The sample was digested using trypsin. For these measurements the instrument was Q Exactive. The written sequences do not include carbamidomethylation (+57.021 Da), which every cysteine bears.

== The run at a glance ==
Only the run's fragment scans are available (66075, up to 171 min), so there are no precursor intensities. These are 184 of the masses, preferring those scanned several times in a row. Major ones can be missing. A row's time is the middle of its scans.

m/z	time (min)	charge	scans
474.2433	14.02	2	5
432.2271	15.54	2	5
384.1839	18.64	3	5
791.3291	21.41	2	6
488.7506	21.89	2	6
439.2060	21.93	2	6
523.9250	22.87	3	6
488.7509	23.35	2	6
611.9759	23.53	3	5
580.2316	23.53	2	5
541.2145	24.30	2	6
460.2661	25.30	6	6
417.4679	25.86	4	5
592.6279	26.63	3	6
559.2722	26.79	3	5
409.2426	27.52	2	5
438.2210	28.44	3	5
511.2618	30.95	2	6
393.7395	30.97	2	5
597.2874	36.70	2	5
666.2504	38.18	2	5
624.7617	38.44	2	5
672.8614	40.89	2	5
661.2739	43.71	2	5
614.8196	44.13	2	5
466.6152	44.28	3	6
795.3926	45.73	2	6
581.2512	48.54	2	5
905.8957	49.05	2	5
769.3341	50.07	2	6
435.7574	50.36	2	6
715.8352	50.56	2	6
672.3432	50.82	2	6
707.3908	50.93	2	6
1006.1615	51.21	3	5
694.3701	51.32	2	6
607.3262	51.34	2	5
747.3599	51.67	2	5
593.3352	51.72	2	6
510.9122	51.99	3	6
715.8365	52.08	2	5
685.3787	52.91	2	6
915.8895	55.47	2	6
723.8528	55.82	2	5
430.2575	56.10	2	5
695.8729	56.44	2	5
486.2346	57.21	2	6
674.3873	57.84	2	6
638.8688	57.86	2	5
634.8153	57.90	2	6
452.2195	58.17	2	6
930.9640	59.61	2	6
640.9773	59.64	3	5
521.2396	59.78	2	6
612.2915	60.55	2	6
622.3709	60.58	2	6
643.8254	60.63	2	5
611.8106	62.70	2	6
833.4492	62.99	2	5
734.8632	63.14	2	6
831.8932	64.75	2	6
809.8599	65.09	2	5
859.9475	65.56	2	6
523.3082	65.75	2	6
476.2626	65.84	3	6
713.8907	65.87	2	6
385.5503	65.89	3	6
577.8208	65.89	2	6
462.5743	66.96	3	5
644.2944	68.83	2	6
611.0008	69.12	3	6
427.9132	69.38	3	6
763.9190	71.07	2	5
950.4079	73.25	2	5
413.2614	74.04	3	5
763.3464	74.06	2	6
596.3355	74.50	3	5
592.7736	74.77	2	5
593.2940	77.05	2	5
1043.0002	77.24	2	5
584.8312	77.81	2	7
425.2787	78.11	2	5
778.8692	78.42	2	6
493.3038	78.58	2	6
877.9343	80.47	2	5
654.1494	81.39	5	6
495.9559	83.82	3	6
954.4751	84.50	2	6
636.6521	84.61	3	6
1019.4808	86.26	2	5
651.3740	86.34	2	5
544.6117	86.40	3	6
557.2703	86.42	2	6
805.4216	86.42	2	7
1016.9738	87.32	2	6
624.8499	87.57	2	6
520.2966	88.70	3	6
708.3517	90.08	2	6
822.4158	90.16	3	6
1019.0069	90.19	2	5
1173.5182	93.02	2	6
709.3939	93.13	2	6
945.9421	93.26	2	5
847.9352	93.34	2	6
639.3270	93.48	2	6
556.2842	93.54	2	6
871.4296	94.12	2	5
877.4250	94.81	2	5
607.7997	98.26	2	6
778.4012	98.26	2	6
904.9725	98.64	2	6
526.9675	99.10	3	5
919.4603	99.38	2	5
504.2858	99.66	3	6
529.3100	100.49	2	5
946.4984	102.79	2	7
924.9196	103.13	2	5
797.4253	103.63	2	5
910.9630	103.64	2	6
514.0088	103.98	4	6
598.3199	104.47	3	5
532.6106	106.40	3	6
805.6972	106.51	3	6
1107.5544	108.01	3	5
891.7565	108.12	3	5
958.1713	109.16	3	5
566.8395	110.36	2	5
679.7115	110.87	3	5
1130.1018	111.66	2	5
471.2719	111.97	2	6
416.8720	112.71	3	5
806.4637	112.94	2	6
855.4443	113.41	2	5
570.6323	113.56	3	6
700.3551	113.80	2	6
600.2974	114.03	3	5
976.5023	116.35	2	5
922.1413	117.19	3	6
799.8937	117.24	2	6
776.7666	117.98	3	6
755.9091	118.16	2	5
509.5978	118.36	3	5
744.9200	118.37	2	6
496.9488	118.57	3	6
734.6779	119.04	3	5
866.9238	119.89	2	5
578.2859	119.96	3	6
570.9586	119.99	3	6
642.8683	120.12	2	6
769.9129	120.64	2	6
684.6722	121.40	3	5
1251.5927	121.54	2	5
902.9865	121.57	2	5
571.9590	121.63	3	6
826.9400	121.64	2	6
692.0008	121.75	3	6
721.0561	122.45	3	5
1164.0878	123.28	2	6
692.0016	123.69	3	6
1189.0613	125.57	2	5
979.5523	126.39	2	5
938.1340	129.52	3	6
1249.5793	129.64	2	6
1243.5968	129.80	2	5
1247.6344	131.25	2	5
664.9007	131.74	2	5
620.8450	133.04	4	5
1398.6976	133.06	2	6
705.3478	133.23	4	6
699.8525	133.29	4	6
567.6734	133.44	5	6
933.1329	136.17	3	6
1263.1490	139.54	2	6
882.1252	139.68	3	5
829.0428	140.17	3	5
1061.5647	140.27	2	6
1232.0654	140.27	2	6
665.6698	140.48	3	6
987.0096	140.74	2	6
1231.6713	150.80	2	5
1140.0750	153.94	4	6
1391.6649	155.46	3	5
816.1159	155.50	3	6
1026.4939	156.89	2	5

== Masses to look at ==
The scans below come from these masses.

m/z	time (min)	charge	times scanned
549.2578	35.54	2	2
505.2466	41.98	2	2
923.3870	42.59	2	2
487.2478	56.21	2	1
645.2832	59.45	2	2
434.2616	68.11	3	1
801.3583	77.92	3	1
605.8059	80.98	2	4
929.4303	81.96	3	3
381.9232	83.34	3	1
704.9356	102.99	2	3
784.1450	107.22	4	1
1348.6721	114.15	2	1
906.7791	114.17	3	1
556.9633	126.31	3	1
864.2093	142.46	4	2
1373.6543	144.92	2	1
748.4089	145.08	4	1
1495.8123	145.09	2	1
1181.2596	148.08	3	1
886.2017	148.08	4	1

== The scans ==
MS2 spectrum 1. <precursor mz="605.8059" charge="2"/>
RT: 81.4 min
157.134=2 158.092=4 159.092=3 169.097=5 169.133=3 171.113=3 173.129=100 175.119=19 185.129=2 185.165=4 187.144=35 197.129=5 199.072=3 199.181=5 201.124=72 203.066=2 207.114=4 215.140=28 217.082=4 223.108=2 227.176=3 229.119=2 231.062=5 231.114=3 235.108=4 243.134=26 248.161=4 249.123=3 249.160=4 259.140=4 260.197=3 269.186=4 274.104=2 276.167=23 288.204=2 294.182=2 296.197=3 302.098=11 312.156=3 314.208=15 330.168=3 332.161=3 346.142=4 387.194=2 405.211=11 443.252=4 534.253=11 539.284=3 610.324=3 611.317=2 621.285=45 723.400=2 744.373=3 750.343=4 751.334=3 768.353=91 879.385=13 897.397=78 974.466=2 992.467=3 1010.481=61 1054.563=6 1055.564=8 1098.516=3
Fragment matches: 158.092 y1-NH3, 173.129 a2, 175.119 y1, 199.072 int. SE-H2O, 199.181 int. LI-CO, 201.124 b2, 207.114 int. FS-CO, 215.140 int. IE-CO, 217.082 int. SE, 227.176 int. LI, 235.108 int. FS, 243.134 int. IE, 259.140 y2-NH3, 276.167 y2, 296.197 b3-H2O, 314.208 b3, 405.211 y3, 443.252 b4, 534.253 y4, 621.285 y5, 750.343 y6-H2O, 751.334 y6-NH3, 768.353 y6, 879.385 y7-H2O, 897.397 y7, 992.467 y8-H2O, 1010.481 y8
Possible peptides:
1. SLIEFSEETR - confident

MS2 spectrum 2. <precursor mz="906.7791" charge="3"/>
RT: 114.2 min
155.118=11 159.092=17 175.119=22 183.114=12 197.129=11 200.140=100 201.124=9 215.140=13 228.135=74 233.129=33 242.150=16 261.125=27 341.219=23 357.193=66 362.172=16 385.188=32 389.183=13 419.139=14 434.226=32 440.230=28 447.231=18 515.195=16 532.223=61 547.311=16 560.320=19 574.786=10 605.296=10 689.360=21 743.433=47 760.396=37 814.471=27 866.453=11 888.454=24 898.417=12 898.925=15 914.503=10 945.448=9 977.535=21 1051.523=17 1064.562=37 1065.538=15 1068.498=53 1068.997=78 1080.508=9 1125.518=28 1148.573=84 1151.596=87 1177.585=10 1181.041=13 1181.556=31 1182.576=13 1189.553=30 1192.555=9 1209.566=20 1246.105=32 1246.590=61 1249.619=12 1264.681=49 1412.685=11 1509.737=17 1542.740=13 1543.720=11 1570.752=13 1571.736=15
Fragment matches: none made
Possible peptides: no reliable match

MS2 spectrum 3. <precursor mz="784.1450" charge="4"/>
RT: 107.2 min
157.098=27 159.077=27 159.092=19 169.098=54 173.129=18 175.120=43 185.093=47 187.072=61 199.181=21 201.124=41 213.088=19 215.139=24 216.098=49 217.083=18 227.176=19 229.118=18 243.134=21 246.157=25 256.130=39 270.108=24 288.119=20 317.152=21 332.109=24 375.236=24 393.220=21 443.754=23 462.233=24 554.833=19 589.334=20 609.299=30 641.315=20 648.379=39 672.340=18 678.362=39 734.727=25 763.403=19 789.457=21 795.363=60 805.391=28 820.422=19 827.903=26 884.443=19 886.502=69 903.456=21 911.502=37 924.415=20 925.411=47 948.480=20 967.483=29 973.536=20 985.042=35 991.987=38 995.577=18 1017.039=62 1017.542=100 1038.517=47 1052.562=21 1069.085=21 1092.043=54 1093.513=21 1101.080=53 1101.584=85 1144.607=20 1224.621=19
Fragment matches: 159.077 a2, 159.092 Imm-W, 187.072 b2, 256.130 int. SPA, 270.108 b3-H2O, 288.119 b3, 332.109 int. TDD, 393.220 y7^2, 554.833 y10^2, 648.379 y6, 678.362 y18^3, 763.403 y21^3, 985.042 y18-CH4SO^2, 995.577 y9, 1017.039 y18^2, 1017.542 y18^2+i, 1052.562 y19^2, 1069.085 y20-CH4SO^2, 1101.080 y20^2, 1101.584 y20^2+i, 1144.607 y21^2
Possible peptides:
1. GETNTDDLSPAPDAWSRPDIPLHGLAM[Oxidation]LK - probable
Apparently also in the isolation window: AFVHWYVGEGM[Oxidation]EEGEFSEAR/3 at m/z 782.68, with 175.120 y1, 246.157 y2, 462.233 y4, 609.299 y5, 795.363 y7, 903.456 b7, 924.415 y8

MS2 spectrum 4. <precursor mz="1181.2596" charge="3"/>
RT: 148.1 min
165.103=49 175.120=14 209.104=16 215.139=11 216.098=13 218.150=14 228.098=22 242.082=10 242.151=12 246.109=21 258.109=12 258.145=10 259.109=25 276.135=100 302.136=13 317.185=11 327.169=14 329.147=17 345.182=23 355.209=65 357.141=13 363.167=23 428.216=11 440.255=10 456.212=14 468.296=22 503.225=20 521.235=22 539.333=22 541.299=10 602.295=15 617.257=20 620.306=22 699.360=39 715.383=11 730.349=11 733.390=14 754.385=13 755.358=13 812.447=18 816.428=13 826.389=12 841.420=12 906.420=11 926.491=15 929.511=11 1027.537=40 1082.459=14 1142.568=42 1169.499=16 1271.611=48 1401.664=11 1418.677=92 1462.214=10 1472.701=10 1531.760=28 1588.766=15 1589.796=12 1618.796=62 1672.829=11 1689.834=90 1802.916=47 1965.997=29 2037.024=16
Fragment matches: 209.104 int. HA, 216.098 int. TN, 218.150 y2, 242.151 int. LQ, 258.109 int. QE, 259.109 b2-NH3, 276.135 b2, 329.147 int. QEA, 355.209 y3, 468.296 y4, 539.333 y5, 699.360 y6, 812.447 y7, 926.491 y8, 1027.537 y9, 1142.568 y10, 1271.611 y11, 1401.664 y12-NH3, 1418.677 y12, 1531.760 y13, 1588.766 y14
Possible peptides:
1. FQTSAIMALQEASEAYLVGLFEDTNLCAIHAK - probable

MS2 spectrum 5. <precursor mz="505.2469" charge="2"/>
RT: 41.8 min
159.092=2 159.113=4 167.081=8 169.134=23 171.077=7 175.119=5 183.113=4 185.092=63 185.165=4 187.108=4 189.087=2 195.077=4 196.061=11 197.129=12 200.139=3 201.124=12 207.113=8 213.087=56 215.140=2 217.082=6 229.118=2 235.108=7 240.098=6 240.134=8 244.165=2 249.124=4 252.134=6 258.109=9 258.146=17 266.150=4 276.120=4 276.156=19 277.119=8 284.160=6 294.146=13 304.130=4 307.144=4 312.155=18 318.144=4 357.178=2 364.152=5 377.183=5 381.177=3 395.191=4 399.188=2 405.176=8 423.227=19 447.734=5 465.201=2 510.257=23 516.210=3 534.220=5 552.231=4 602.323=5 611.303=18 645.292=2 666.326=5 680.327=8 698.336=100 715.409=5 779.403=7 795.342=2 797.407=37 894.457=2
Fragment matches: 159.113 int. VS-CO, 169.134 int. PV-CO, 171.077 int. ST-H2O, 185.092 a2, 187.108 int. VS, 189.087 int. ST, 195.077 b2-H2O, 197.129 int. PV, 207.113 int. SF-CO, 213.087 b2, 235.108 int. SF, 249.124 int. FE-CO, 258.109 int. STS-H2O, 258.146 y2-H2O, 276.120 int. STS, 276.156 y2, 277.119 int. FE, 284.160 a3, 294.146 b3-H2O, 312.155 b3, 364.152 int. SFE, 381.177 b4-H2O, 399.188 b4, 423.227 y3, 447.734 y8^2, 465.201 int. TSFE, 510.257 y4, 611.303 y5, 680.327 y6-H2O, 698.336 y6, 779.403 y7-H2O, 797.407 y7, 894.457 y8
Possible peptides:
1. DPVSTSFEK - confident

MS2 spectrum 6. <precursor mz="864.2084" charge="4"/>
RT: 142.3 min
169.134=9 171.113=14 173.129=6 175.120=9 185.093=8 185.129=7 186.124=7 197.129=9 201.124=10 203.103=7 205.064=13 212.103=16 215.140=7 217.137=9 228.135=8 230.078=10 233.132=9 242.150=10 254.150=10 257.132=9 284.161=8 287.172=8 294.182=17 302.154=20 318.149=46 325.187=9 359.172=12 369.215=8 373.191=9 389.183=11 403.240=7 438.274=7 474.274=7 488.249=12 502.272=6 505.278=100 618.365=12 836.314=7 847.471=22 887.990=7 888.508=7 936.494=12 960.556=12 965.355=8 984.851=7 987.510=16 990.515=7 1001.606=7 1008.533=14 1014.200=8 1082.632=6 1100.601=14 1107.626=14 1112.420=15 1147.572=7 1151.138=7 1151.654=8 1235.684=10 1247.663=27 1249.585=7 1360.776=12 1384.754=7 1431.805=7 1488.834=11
Fragment matches: 185.129 b2, 254.150 int. GPV, 287.172 int. TGK, 294.182 y2, 325.187 int. PVQ, 359.172 int. PNF, 488.249 y4-NH3, 505.278 y4, 618.365 y5, 847.471 y7, 960.556 y8, 984.851 y26^3, 1008.533 y27^3, 1107.626 y9, 1151.138 y20^2, 1235.684 y10, 1431.805 y12, 1488.834 y13
Possible peptides:
1. LAMIAFGGMMQHYLLTGKGPVQFITQIPNFK picked at isotope +2 - likely
2. LAMIAFGGMMQ[Deamidated]HYLLTGKGPVQFITQIPNFK picked at isotope +1 - unlikely
The extra dalton could be deamidation or an isotope peak.

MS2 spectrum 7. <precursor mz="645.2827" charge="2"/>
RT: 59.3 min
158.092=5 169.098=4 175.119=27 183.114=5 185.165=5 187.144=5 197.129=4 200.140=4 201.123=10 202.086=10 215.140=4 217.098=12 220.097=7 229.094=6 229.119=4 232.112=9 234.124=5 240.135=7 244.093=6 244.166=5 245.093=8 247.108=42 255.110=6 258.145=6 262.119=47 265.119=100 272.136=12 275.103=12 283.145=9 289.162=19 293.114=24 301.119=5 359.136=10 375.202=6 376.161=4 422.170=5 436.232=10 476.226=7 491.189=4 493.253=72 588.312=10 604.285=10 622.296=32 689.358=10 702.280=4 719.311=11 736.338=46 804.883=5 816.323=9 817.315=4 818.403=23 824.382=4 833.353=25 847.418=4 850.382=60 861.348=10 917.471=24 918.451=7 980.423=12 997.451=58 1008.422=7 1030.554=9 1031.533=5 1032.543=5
Fragment matches: 158.092 y1-NH3, 175.119 y1, 229.094 int. NN, 234.124 int. FN-CO, 244.093 int. NE, 262.119 int. FN, 265.119 a2, 272.136 y2-NH3, 275.103 b2-H2O, 289.162 y2, 293.114 b2, 376.161 int. FNN, 422.170 b3-H2O, 436.232 y3, 476.226 y4-NH3, 493.253 y4, 604.285 y5-H2O, 622.296 y5, 719.311 y6-NH3, 736.338 y6, 833.353 y7-NH3, 850.382 y7, 980.423 y8-NH3, 997.451 y8
Possible peptides:
1. EYFNNEGFNR - confident

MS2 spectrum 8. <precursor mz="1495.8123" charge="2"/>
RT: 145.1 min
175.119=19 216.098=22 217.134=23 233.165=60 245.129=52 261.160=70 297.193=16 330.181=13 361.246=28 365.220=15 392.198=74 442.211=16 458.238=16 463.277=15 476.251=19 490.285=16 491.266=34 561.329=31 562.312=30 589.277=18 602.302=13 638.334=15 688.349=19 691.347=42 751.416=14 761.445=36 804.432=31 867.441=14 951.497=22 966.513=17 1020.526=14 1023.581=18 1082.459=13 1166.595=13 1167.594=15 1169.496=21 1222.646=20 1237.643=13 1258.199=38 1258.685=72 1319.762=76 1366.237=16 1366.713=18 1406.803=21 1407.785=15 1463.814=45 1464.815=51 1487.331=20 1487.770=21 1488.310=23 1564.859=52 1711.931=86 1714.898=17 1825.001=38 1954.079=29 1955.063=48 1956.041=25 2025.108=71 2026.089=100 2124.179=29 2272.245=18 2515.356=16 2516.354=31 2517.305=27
Fragment matches: 216.098 int. SQ, 217.134 int. PF-CO, 233.165 a2, 245.129 int. PF, 261.160 b2, 297.193 int. PGK[Methyl], 330.181 b3-H2O, 361.246 y3, 392.198 int. PFF, 458.238 b4-H2O, 476.251 b4, 490.285 y4, 491.266 int. PFFV, 561.329 y5, 691.347 int. PFFVAE, 761.445 y7, 867.441 b7, 966.513 b8, 1020.526 b9-NH3, 1023.581 y9, 1166.595 b10, 1167.594 b10+i, 1258.199 y23^2, 1319.762 y12, 1406.803 y13, 1463.814 y14, 1464.815 y14+i, 1564.859 y15, 1711.931 y16, 1825.001 y17, 1954.079 y18, 2025.108 y19, 2124.179 y20, 2515.356 y23, 2516.354 y23+i
Possible peptides:
1. FLSQPFFVAEIFTGSPGK[Methyl]YVSLAETIK - probable

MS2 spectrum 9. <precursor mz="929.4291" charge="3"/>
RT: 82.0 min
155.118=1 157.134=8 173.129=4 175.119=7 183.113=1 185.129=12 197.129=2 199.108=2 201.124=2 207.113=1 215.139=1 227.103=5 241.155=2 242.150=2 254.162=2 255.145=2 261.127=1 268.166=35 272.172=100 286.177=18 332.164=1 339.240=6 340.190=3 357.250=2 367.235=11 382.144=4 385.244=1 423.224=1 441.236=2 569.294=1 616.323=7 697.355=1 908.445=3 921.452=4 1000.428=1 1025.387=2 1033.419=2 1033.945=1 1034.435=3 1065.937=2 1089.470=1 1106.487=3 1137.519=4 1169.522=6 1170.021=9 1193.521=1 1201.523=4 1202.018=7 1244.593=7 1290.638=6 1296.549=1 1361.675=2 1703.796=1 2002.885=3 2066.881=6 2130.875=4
Fragment matches: 157.134 a2, 173.129 int. TV-CO, 175.119 y1, 183.113 int. TV-H2O, 185.129 b2, 197.129 int. VP, 199.108 int. PE-CO, 201.124 int. TV, 215.139 int. LT, 227.103 int. PE, 254.162 y2-H2O, 255.145 y2-NH3, 268.166 b3-H2O, 272.172 y2, 286.177 b3, 340.190 int. PEL, 357.250 a4, 367.235 b4-H2O, 385.244 b4, 441.236 int. PELT, 569.294 int. PELTQ, 697.355 int. PELTQQ, 1033.419 y9-CH4SO, 1169.522 y20-CH4SO^2, 1170.021 y20-CH4SO^2+i, 1201.523 y20^2, 1202.018 y20^2+i, 1296.549 y11
Possible peptides:
1. ALTVPELTQQM[Oxidation]FDAKNM[Oxidation]MCASDPR - possible
2. ALTVPELTQQM[Oxidation]FDAKNMM[Oxidation]CASDPR - possible
Positional isomers that this scan does not fully resolve.

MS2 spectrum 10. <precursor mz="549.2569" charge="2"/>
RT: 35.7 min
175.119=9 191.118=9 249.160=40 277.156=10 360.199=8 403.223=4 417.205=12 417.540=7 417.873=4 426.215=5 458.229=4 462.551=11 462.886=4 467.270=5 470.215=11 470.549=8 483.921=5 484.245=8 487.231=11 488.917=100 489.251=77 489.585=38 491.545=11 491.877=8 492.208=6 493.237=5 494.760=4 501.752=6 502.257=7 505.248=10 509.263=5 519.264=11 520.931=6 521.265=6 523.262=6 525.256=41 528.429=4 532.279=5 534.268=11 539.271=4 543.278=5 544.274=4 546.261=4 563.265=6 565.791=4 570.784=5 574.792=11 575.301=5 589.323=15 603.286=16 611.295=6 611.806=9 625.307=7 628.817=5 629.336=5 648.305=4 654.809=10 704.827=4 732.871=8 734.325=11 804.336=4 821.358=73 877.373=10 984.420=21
Fragment matches: 175.119 y1, 249.160 a2, 277.156 b2, 360.199 y3, 603.286 y5, 734.325 y6, 804.336 y7-NH3, 821.358 y7, 984.420 y8
Possible peptides:
1. IYSMNEANR - confident

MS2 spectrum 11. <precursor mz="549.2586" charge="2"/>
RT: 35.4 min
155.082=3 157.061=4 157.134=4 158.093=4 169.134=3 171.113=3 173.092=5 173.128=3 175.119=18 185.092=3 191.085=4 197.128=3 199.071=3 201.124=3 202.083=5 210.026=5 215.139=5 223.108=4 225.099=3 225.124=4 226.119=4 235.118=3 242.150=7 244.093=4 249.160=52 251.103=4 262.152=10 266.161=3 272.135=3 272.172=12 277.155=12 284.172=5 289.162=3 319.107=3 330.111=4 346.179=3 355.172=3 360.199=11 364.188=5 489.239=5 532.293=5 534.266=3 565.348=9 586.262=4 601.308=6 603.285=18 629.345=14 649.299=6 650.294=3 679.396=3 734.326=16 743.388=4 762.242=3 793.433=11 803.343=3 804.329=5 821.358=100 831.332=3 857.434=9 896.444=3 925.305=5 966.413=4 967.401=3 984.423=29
The same precursor as scan 10 and at about the same time. The peaks in common include scan 10's b2, y1, y3, y5, y6, y7 and y8.
Fragment matches: 158.093 y1-NH3, 175.119 y1, 223.108 int. YS-CO, 244.093 int. NE, 249.160 a2, 251.103 int. YS, 272.135 y2-NH3, 277.155 b2, 289.162 y2, 346.179 b3-H2O, 360.199 y3, 364.188 b3, 489.239 y4, 586.262 y5-NH3, 603.285 y5, 734.326 y6, 803.343 y7-H2O, 804.329 y7-NH3, 821.358 y7, 966.413 y8-H2O, 967.401 y8-NH3, 984.423 y8
Possible peptides:
1. IYSMNEANR - confident

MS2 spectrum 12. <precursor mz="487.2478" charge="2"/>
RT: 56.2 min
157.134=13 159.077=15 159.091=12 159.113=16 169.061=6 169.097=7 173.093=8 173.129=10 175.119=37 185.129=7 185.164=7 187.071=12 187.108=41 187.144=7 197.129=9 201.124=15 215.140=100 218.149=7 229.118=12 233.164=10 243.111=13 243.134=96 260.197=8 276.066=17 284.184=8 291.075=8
Fragment matches: none made
Possible peptides: unidentified

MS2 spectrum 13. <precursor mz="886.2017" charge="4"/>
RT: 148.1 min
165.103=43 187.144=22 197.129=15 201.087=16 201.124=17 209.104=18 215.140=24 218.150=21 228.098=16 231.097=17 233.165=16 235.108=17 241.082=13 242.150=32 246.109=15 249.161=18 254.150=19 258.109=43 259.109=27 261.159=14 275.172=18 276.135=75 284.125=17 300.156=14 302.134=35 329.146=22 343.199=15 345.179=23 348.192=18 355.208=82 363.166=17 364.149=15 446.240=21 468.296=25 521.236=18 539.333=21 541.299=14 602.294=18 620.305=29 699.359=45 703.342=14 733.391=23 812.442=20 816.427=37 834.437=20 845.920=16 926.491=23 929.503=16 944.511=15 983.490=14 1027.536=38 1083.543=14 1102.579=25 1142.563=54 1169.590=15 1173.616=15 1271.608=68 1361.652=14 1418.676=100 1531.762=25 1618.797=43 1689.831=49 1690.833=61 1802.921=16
Same neutral mass as scan 4, at another charge and at about the same time. Recurring here: scan 4's y6, y7, y8, y9, y10, y11, y12 and y13.
Fragment matches: 201.087 int. EA, 201.124 y2-NH3, 209.104 int. HA, 218.150 y2, 233.165 int. LF-CO, 235.108 int. AY, 242.150 int. LQ, 258.109 int. QE, 259.109 b2-NH3, 261.159 int. LF, 276.135 b2, 329.146 int. QEA, 348.192 int. AYL, 355.208 y3, 364.149 int. EAY, 468.296 y4, 539.333 y5, 699.359 y6, 812.442 y7, 926.491 y8, 1027.536 y9, 1142.563 y10, 1271.608 y11, 1361.652 b13-NH3, 1418.676 y12, 1531.762 y13
Possible peptides:
1. FQTSAIMALQEASEAYLVGLFEDTNLCAIHAK - probable

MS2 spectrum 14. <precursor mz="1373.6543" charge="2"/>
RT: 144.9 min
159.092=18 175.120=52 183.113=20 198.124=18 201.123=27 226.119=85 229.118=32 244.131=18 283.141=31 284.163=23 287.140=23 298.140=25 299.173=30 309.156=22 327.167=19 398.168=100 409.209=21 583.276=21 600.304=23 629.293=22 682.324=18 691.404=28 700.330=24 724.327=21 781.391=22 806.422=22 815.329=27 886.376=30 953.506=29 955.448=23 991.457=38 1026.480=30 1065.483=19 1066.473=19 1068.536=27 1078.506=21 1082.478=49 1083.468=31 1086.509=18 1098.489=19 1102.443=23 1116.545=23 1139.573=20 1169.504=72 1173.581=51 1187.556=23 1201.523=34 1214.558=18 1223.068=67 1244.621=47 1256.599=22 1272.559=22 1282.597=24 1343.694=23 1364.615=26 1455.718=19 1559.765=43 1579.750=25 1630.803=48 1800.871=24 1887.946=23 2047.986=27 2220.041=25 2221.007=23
Fragment matches: 183.113 b2-H2O, 201.123 b2, 283.141 int. PQG, 284.163 b3-H2O, 309.156 int. TPQ-H2O, 327.167 int. TPQ, 398.168 int. PQGD, 691.404 y7, 806.422 y8, 953.506 y9, 1098.489 b11-H2O, 1116.545 y10, 1169.504 b12-H2O, 1173.581 y11, 1187.556 b12, 1214.558 y24-NH3^2, 1223.068 y24^2, 1244.621 y12, 1343.694 y13, 1455.718 y14-NH3, 1559.765 y15, 1630.803 y16, 1800.871 y18, 1887.946 y19, 2047.986 y20, 2220.041 y22
Possible peptides:
1. LSTPQGDCSGLASEVAGYFDKVSSALS - confident

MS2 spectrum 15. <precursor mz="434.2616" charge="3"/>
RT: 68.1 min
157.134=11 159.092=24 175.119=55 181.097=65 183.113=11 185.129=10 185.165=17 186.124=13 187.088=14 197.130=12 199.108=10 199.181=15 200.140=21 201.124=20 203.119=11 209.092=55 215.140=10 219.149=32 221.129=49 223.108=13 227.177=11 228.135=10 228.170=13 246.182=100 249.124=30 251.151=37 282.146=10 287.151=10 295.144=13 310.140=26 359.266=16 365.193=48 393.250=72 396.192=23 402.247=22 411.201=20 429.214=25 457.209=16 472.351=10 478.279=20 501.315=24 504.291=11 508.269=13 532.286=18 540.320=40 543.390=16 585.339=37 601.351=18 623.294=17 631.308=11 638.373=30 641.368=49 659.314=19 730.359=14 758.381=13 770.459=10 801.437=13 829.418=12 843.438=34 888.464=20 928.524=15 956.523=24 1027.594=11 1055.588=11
Fragment matches: 219.149 a2, 228.170 y2-H2O, 246.182 y2, 359.266 y3, 472.351 y4, 504.291 a4, 532.286 b4, 543.390 y5, 601.351 y10^2, 758.381 b6, 829.418 b7, 1027.594 a9, 1055.588 b9
Possible peptides:
1. VFREPEALIVK - confident

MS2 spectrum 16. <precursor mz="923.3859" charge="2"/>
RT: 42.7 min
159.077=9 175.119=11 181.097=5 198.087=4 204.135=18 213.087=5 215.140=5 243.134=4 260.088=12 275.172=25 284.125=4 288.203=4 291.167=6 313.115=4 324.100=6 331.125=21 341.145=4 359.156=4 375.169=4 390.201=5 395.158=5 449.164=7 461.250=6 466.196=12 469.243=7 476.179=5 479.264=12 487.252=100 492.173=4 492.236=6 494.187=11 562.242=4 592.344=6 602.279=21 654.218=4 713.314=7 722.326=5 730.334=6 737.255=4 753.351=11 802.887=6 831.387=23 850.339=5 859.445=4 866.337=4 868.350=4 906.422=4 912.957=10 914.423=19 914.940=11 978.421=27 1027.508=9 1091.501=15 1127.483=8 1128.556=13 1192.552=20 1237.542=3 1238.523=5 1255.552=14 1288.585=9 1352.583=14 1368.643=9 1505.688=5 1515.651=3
Fragment matches: 159.077 b2, 198.087 b3-H2O, 204.135 y2, 213.087 int. DP, 215.140 int. TI, 260.088 int. SGD, 275.172 y3, 284.125 int. PDA, 313.115 b4-H2O, 324.100 int. YC, 331.125 b4, 341.145 int. QDP, 375.169 int. CTI, 390.201 y4, 466.196 a5, 469.243 y5-H2O, 476.179 b5-H2O, 487.252 y5, 492.173 int. M[Oxidation]TQD, 494.187 b5, 602.279 y6, 654.218 b6, 713.314 y7-NH3, 730.334 y7, 737.255 b7-H2O, 831.387 y8, 850.339 b8-H2O, 868.350 b8, 914.423 y9-CH4SO, 978.421 y9, 1027.508 y10-CH4SO, 1091.501 y10, 1128.556 y11-CH4SO, 1192.552 y11, 1288.585 y12-CH4SO, 1352.583 y12, 1515.651 y13
Possible peptides:
1. ASGDYCTIM[Oxidation]TQDPDAGK - confident

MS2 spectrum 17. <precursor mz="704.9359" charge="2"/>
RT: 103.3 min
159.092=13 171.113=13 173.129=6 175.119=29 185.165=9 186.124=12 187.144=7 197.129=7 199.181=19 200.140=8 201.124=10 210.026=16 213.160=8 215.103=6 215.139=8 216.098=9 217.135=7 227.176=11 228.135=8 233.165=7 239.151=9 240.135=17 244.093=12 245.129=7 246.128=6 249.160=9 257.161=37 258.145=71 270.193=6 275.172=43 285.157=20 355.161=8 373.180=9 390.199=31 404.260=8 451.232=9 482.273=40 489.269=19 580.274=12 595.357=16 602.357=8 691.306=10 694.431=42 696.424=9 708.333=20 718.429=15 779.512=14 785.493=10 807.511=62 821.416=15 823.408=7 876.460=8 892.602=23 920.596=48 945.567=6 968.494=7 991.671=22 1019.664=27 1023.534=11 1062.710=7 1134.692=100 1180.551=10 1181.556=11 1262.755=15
Fragment matches: 185.165 int. LV-CO, 199.181 int. LI-CO, 213.160 int. LV, 215.103 int. VD, 216.098 int. DQ-CO, 227.176 int. LI, 244.093 int. DQ, 257.161 y2-H2O, 258.145 y2-NH3, 270.193 b2, 275.172 y2, 390.199 y3, 404.260 b7^2, 482.273 b4, 489.269 y4, 595.357 b5, 602.357 y5, 694.431 b6, 696.424 p-NH3^2, 779.512 a7, 807.511 b7, 892.602 a8, 920.596 b8, 991.671 a9, 1019.664 b9, 1134.692 b10, 1262.755 b11
Possible peptides:
1. RLPDLVLIVDQK - confident

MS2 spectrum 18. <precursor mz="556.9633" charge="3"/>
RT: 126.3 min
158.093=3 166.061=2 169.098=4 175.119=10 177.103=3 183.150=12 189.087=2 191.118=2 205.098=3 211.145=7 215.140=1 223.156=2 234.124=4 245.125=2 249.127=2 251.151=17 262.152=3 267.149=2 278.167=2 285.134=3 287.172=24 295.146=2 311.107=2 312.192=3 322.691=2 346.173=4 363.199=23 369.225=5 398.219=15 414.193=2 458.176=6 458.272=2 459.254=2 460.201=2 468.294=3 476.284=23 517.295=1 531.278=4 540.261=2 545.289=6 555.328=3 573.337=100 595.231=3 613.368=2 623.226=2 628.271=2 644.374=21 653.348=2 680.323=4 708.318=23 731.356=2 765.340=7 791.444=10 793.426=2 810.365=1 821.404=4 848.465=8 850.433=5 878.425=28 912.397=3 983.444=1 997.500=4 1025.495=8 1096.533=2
Fragment matches: 158.093 y1-NH3, 169.098 int. AP, 175.119 y1, 177.103 int. GF-CO, 183.150 int. PL-CO, 189.087 int. TS, 205.098 int. GF, 211.145 int. PL, 215.140 int. LT, 223.156 a2, 245.125 y2-NH3, 251.151 b2, 262.152 y2, 267.149 int. FF-CO, 278.167 y5-H2O^2, 285.134 int. HF, 287.172 y5^2, 295.146 int. FF, 311.107 int. FM[Dioxidation], 312.192 int. PLT, 322.691 y6^2, 346.173 y3-NH3, 363.199 y3, 398.219 b3, 458.176 int. FFM[Dioxidation], 458.272 y4-H2O, 459.254 y4-NH3, 476.284 y4, 517.295 a4, 545.289 b4, 555.328 y5-H2O, 573.337 y5, 595.231 int. HFFM[Dioxidation], 644.374 y6, 680.323 a5, 708.318 b5, 791.444 y7, 821.404 b6, 848.465 y8, 850.433 a7, 878.425 b7, 997.500 a8, 1025.495 b8, 1096.533 b9
Possible peptides:
1. LHFFM[Dioxidation]IGFAPLTSR - probable

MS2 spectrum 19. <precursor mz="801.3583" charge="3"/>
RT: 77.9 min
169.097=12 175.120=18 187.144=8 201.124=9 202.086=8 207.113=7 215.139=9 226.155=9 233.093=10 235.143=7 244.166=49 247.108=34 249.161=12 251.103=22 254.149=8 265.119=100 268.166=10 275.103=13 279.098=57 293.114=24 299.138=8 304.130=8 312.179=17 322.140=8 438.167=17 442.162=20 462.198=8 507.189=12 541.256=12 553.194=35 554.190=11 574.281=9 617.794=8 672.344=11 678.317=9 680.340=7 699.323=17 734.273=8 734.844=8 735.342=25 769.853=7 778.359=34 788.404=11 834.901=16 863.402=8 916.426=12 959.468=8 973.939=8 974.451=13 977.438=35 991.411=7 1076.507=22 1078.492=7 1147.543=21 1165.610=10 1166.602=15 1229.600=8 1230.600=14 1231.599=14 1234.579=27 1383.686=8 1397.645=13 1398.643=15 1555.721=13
Fragment matches: 201.124 int. LS, 226.155 y2-H2O, 233.093 int. YS-H2O, 244.166 y2, 251.103 int. YS, 265.119 a2, 275.103 b2-H2O, 279.098 int. YD, 293.114 b2, 304.130 int. SAY-H2O, 322.140 int. SAY, 438.167 b3-H2O, 442.162 int. YYD, 541.256 y4, 553.194 b4-H2O, 574.281 y10^2, 617.794 y11^2, 678.317 y5, 699.323 y12^2, 734.273 b5, 734.844 y13^2, 735.342 y6, 769.853 y14-NH3^2, 778.359 y14^2, 834.901 y15^2, 863.402 y7, 916.426 y16^2, 973.939 y17^2, 977.438 y8, 1076.507 y9, 1147.543 y10, 1234.579 y11, 1397.645 y12, 1398.643 y12+i, 1555.721 y14
Possible peptides:
1. EYYDYLSAYSAVNQGHCHPK - confident

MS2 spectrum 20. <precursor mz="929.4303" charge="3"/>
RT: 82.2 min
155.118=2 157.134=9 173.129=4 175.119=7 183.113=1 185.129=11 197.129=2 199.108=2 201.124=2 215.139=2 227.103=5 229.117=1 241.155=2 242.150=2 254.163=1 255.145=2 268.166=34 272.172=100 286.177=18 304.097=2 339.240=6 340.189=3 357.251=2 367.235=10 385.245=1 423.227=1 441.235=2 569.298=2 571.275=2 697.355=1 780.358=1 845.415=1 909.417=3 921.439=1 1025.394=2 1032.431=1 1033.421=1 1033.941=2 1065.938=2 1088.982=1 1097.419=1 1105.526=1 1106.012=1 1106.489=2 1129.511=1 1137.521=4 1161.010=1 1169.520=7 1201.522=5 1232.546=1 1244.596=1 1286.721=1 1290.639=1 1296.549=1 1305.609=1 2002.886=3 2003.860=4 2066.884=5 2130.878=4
Fragment matches: 157.134 a2, 173.129 int. TV-CO, 175.119 y1, 183.113 int. TV-H2O, 185.129 b2, 197.129 int. VP, 199.108 int. PE-CO, 201.124 int. TV, 215.139 int. LT, 227.103 int. PE, 254.163 y2-H2O, 255.145 y2-NH3, 268.166 b3-H2O, 272.172 y2, 286.177 b3, 340.189 int. PEL, 357.251 a4, 367.235 b4-H2O, 385.245 b4, 441.235 int. PELT, 569.298 int. PELTQ, 697.355 int. PELTQQ, 1033.421 y9-CH4SO, 1097.419 y9, 1169.520 y20-CH4SO^2, 1201.522 y20^2, 1232.546 y11-CH4SO, 1296.549 y11
Possible peptides:
1. ALTVPELTQQM[Oxidation]FDAKNMM[Oxidation]CASDPR - possible
2. ALTVPELTQQM[Oxidation]FDAKNM[Oxidation]MCASDPR - possible
Positional isomers that this scan does not fully resolve.

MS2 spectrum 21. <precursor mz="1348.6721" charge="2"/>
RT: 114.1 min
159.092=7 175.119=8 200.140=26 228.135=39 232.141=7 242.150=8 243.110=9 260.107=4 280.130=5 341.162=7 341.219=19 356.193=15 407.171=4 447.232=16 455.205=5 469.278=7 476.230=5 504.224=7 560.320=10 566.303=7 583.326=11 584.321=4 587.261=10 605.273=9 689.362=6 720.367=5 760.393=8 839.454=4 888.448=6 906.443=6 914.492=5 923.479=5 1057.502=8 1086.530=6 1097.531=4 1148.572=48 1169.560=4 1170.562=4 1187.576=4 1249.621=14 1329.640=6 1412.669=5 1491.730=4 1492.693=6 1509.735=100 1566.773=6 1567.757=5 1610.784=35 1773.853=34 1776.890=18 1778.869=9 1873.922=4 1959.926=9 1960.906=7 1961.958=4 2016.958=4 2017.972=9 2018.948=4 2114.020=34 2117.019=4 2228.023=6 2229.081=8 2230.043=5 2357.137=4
Fragment matches: 159.092 Imm-W, 175.119 y1, 200.140 a2, 228.135 b2, 232.141 y2, 242.150 int. IQ, 243.110 int. QN, 341.162 int. PGW, 341.219 b3, 356.193 int. IQN, 407.171 int. GWY, 447.232 y4, 455.205 int. NPGW, 469.278 b4, 504.224 int. PGWY, 560.320 y5, 566.303 b5-NH3, 583.326 b5, 605.273 int. PGWYT, 689.362 y6, 720.367 b7-NH3, 760.393 y7, 888.448 y8, 906.443 b8-NH3, 923.479 b8, 1057.502 y18^2, 1086.530 b9, 1148.572 y10, 1169.560 b10-H2O, 1170.562 b10-NH3, 1187.576 b10, 1249.621 y11, 1412.669 y12, 1491.730 y13-H2O, 1492.693 y13-NH3, 1509.735 y13, 1610.784 y14, 1773.853 y15, 1959.926 y16, 2016.958 y17, 2017.972 y17+i, 2114.020 y18, 2228.023 y19
Possible peptides:
1. NIIQNPGWYTPYTPYQAEISQGR - confident

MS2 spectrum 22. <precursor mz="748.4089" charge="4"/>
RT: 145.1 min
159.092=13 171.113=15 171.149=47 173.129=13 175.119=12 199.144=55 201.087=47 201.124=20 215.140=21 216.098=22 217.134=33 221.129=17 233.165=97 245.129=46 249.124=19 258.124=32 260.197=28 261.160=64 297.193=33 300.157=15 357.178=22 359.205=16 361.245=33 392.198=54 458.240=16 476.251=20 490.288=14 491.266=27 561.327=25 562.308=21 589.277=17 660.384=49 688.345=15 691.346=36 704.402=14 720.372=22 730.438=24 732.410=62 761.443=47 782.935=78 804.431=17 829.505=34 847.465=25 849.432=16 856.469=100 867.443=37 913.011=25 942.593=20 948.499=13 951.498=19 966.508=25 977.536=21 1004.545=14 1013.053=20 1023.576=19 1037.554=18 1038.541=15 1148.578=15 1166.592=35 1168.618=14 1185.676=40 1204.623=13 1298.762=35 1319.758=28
The same neutral mass as scan 8, at another charge and at about the same time. Shared peaks include that scan's b8, b10, y3, y4, y5, y7, y9 and y12.
Fragment matches: 171.113 int. VA, 173.129 int. LS-CO, 201.087 int. AE, 201.124 int. LS, 215.140 int. TI, 216.098 int. SQ, 217.134 int. PF-CO, 221.129 int. FT-CO, 233.165 a2, 245.129 int. PF, 249.124 int. FT, 260.197 y2, 261.160 b2, 297.193 int. PGK[Methyl], 300.157 int. VAE, 361.245 y3, 392.198 int. PFF, 458.240 b4-H2O, 476.251 b4, 490.288 y4, 491.266 int. PFFV, 561.327 y5, 562.308 int. PFFVA, 660.384 y12^2, 691.346 int. PFFVAE, 720.372 b6, 732.410 y14^2, 761.443 y7, 782.935 y15^2, 847.465 y16-H2O^2, 849.432 b7-H2O, 856.469 y16^2, 867.443 b7, 913.011 y17^2, 966.508 b8, 977.536 y18^2, 1004.545 y19-NH3^2, 1013.053 y19^2, 1023.576 y9, 1037.554 b9, 1148.578 b10-H2O, 1166.592 b10, 1319.758 y12
Possible peptides:
1. FLSQPFFVAEIFTGSPGK[Methyl]YVSLAETIK - probable

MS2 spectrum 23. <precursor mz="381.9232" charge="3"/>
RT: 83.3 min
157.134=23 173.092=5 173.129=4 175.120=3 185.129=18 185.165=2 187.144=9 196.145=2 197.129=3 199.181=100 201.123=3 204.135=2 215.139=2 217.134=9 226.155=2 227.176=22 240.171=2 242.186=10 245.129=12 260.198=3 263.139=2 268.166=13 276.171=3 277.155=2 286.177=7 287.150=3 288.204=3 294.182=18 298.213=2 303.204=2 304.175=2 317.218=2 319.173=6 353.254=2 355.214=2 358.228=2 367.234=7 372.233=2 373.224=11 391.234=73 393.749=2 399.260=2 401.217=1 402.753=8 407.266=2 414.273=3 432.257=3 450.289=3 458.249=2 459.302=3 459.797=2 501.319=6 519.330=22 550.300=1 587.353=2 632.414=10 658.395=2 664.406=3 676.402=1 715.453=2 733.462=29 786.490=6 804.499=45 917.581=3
Fragment matches: 157.134 int. IA-CO, 173.092 int. AT, 185.129 int. IA, 187.144 int. TI-CO, 197.129 int. TI-H2O, 199.181 a2, 215.139 int. TI, 217.134 int. PF-CO, 226.155 int. KP, 227.176 b2, 242.186 int. IK, 245.129 int. PF, 268.166 int. IAT-H2O, 276.171 y2-H2O, 277.155 y2-NH3, 286.177 int. IAT, 294.182 y2, 298.213 int. IIA, 358.228 y6-H2O^2, 367.234 y6^2, 373.224 y3-H2O, 391.234 y3, 393.749 y7-H2O^2, 399.260 int. IIAT, 402.753 y7^2, 414.273 int. ATIK, 450.289 y8-H2O^2, 501.319 y4-H2O, 519.330 y4, 632.414 y5, 715.453 y6-H2O, 733.462 y6, 786.490 y7-H2O, 804.499 y7, 917.581 y8
Possible peptides:
1. LIIATIKPFK - confident

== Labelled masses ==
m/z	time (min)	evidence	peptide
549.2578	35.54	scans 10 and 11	IYSMNEANR
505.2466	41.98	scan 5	DPVSTSFEK
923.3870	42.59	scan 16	ASGDYCTIM[Oxidation]TQDPDAGK
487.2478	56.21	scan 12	not assigned
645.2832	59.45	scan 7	EYFNNEGFNR
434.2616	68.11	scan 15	VFREPEALIVK
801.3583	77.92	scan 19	EYYDYLSAYSAVNQGHCHPK
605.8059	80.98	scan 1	SLIEFSEETR
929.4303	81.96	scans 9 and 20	ALTVPELTQQM[Oxidation]FDAKNMM[Oxidation]CASDPR (site uncertain)
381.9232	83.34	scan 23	LIIATIKPFK
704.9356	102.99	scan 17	RLPDLVLIVDQK
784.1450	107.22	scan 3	GETNTDDLSPAPDAWSRPDIPLHGLAM[Oxidation]LK
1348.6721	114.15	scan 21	NIIQNPGWYTPYTPYQAEISQGR
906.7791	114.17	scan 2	not assigned
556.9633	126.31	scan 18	LHFFM[Dioxidation]IGFAPLTSR
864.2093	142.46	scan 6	LAMIAFGGMMQHYLLTGKGPVQFITQIPNFK picked at isotope +2 (uncertain)
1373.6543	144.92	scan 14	LSTPQGDCSGLASEVAGYFDKVSSALS
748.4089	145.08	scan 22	FLSQPFFVAEIFTGSPGK[Methyl]YVSLAETIK
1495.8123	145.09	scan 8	FLSQPFFVAEIFTGSPGK[Methyl]YVSLAETIK
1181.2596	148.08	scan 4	FQTSAIMALQEASEAYLVGLFEDTNLCAIHAK
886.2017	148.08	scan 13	FQTSAIMALQEASEAYLVGLFEDTNLCAIHAK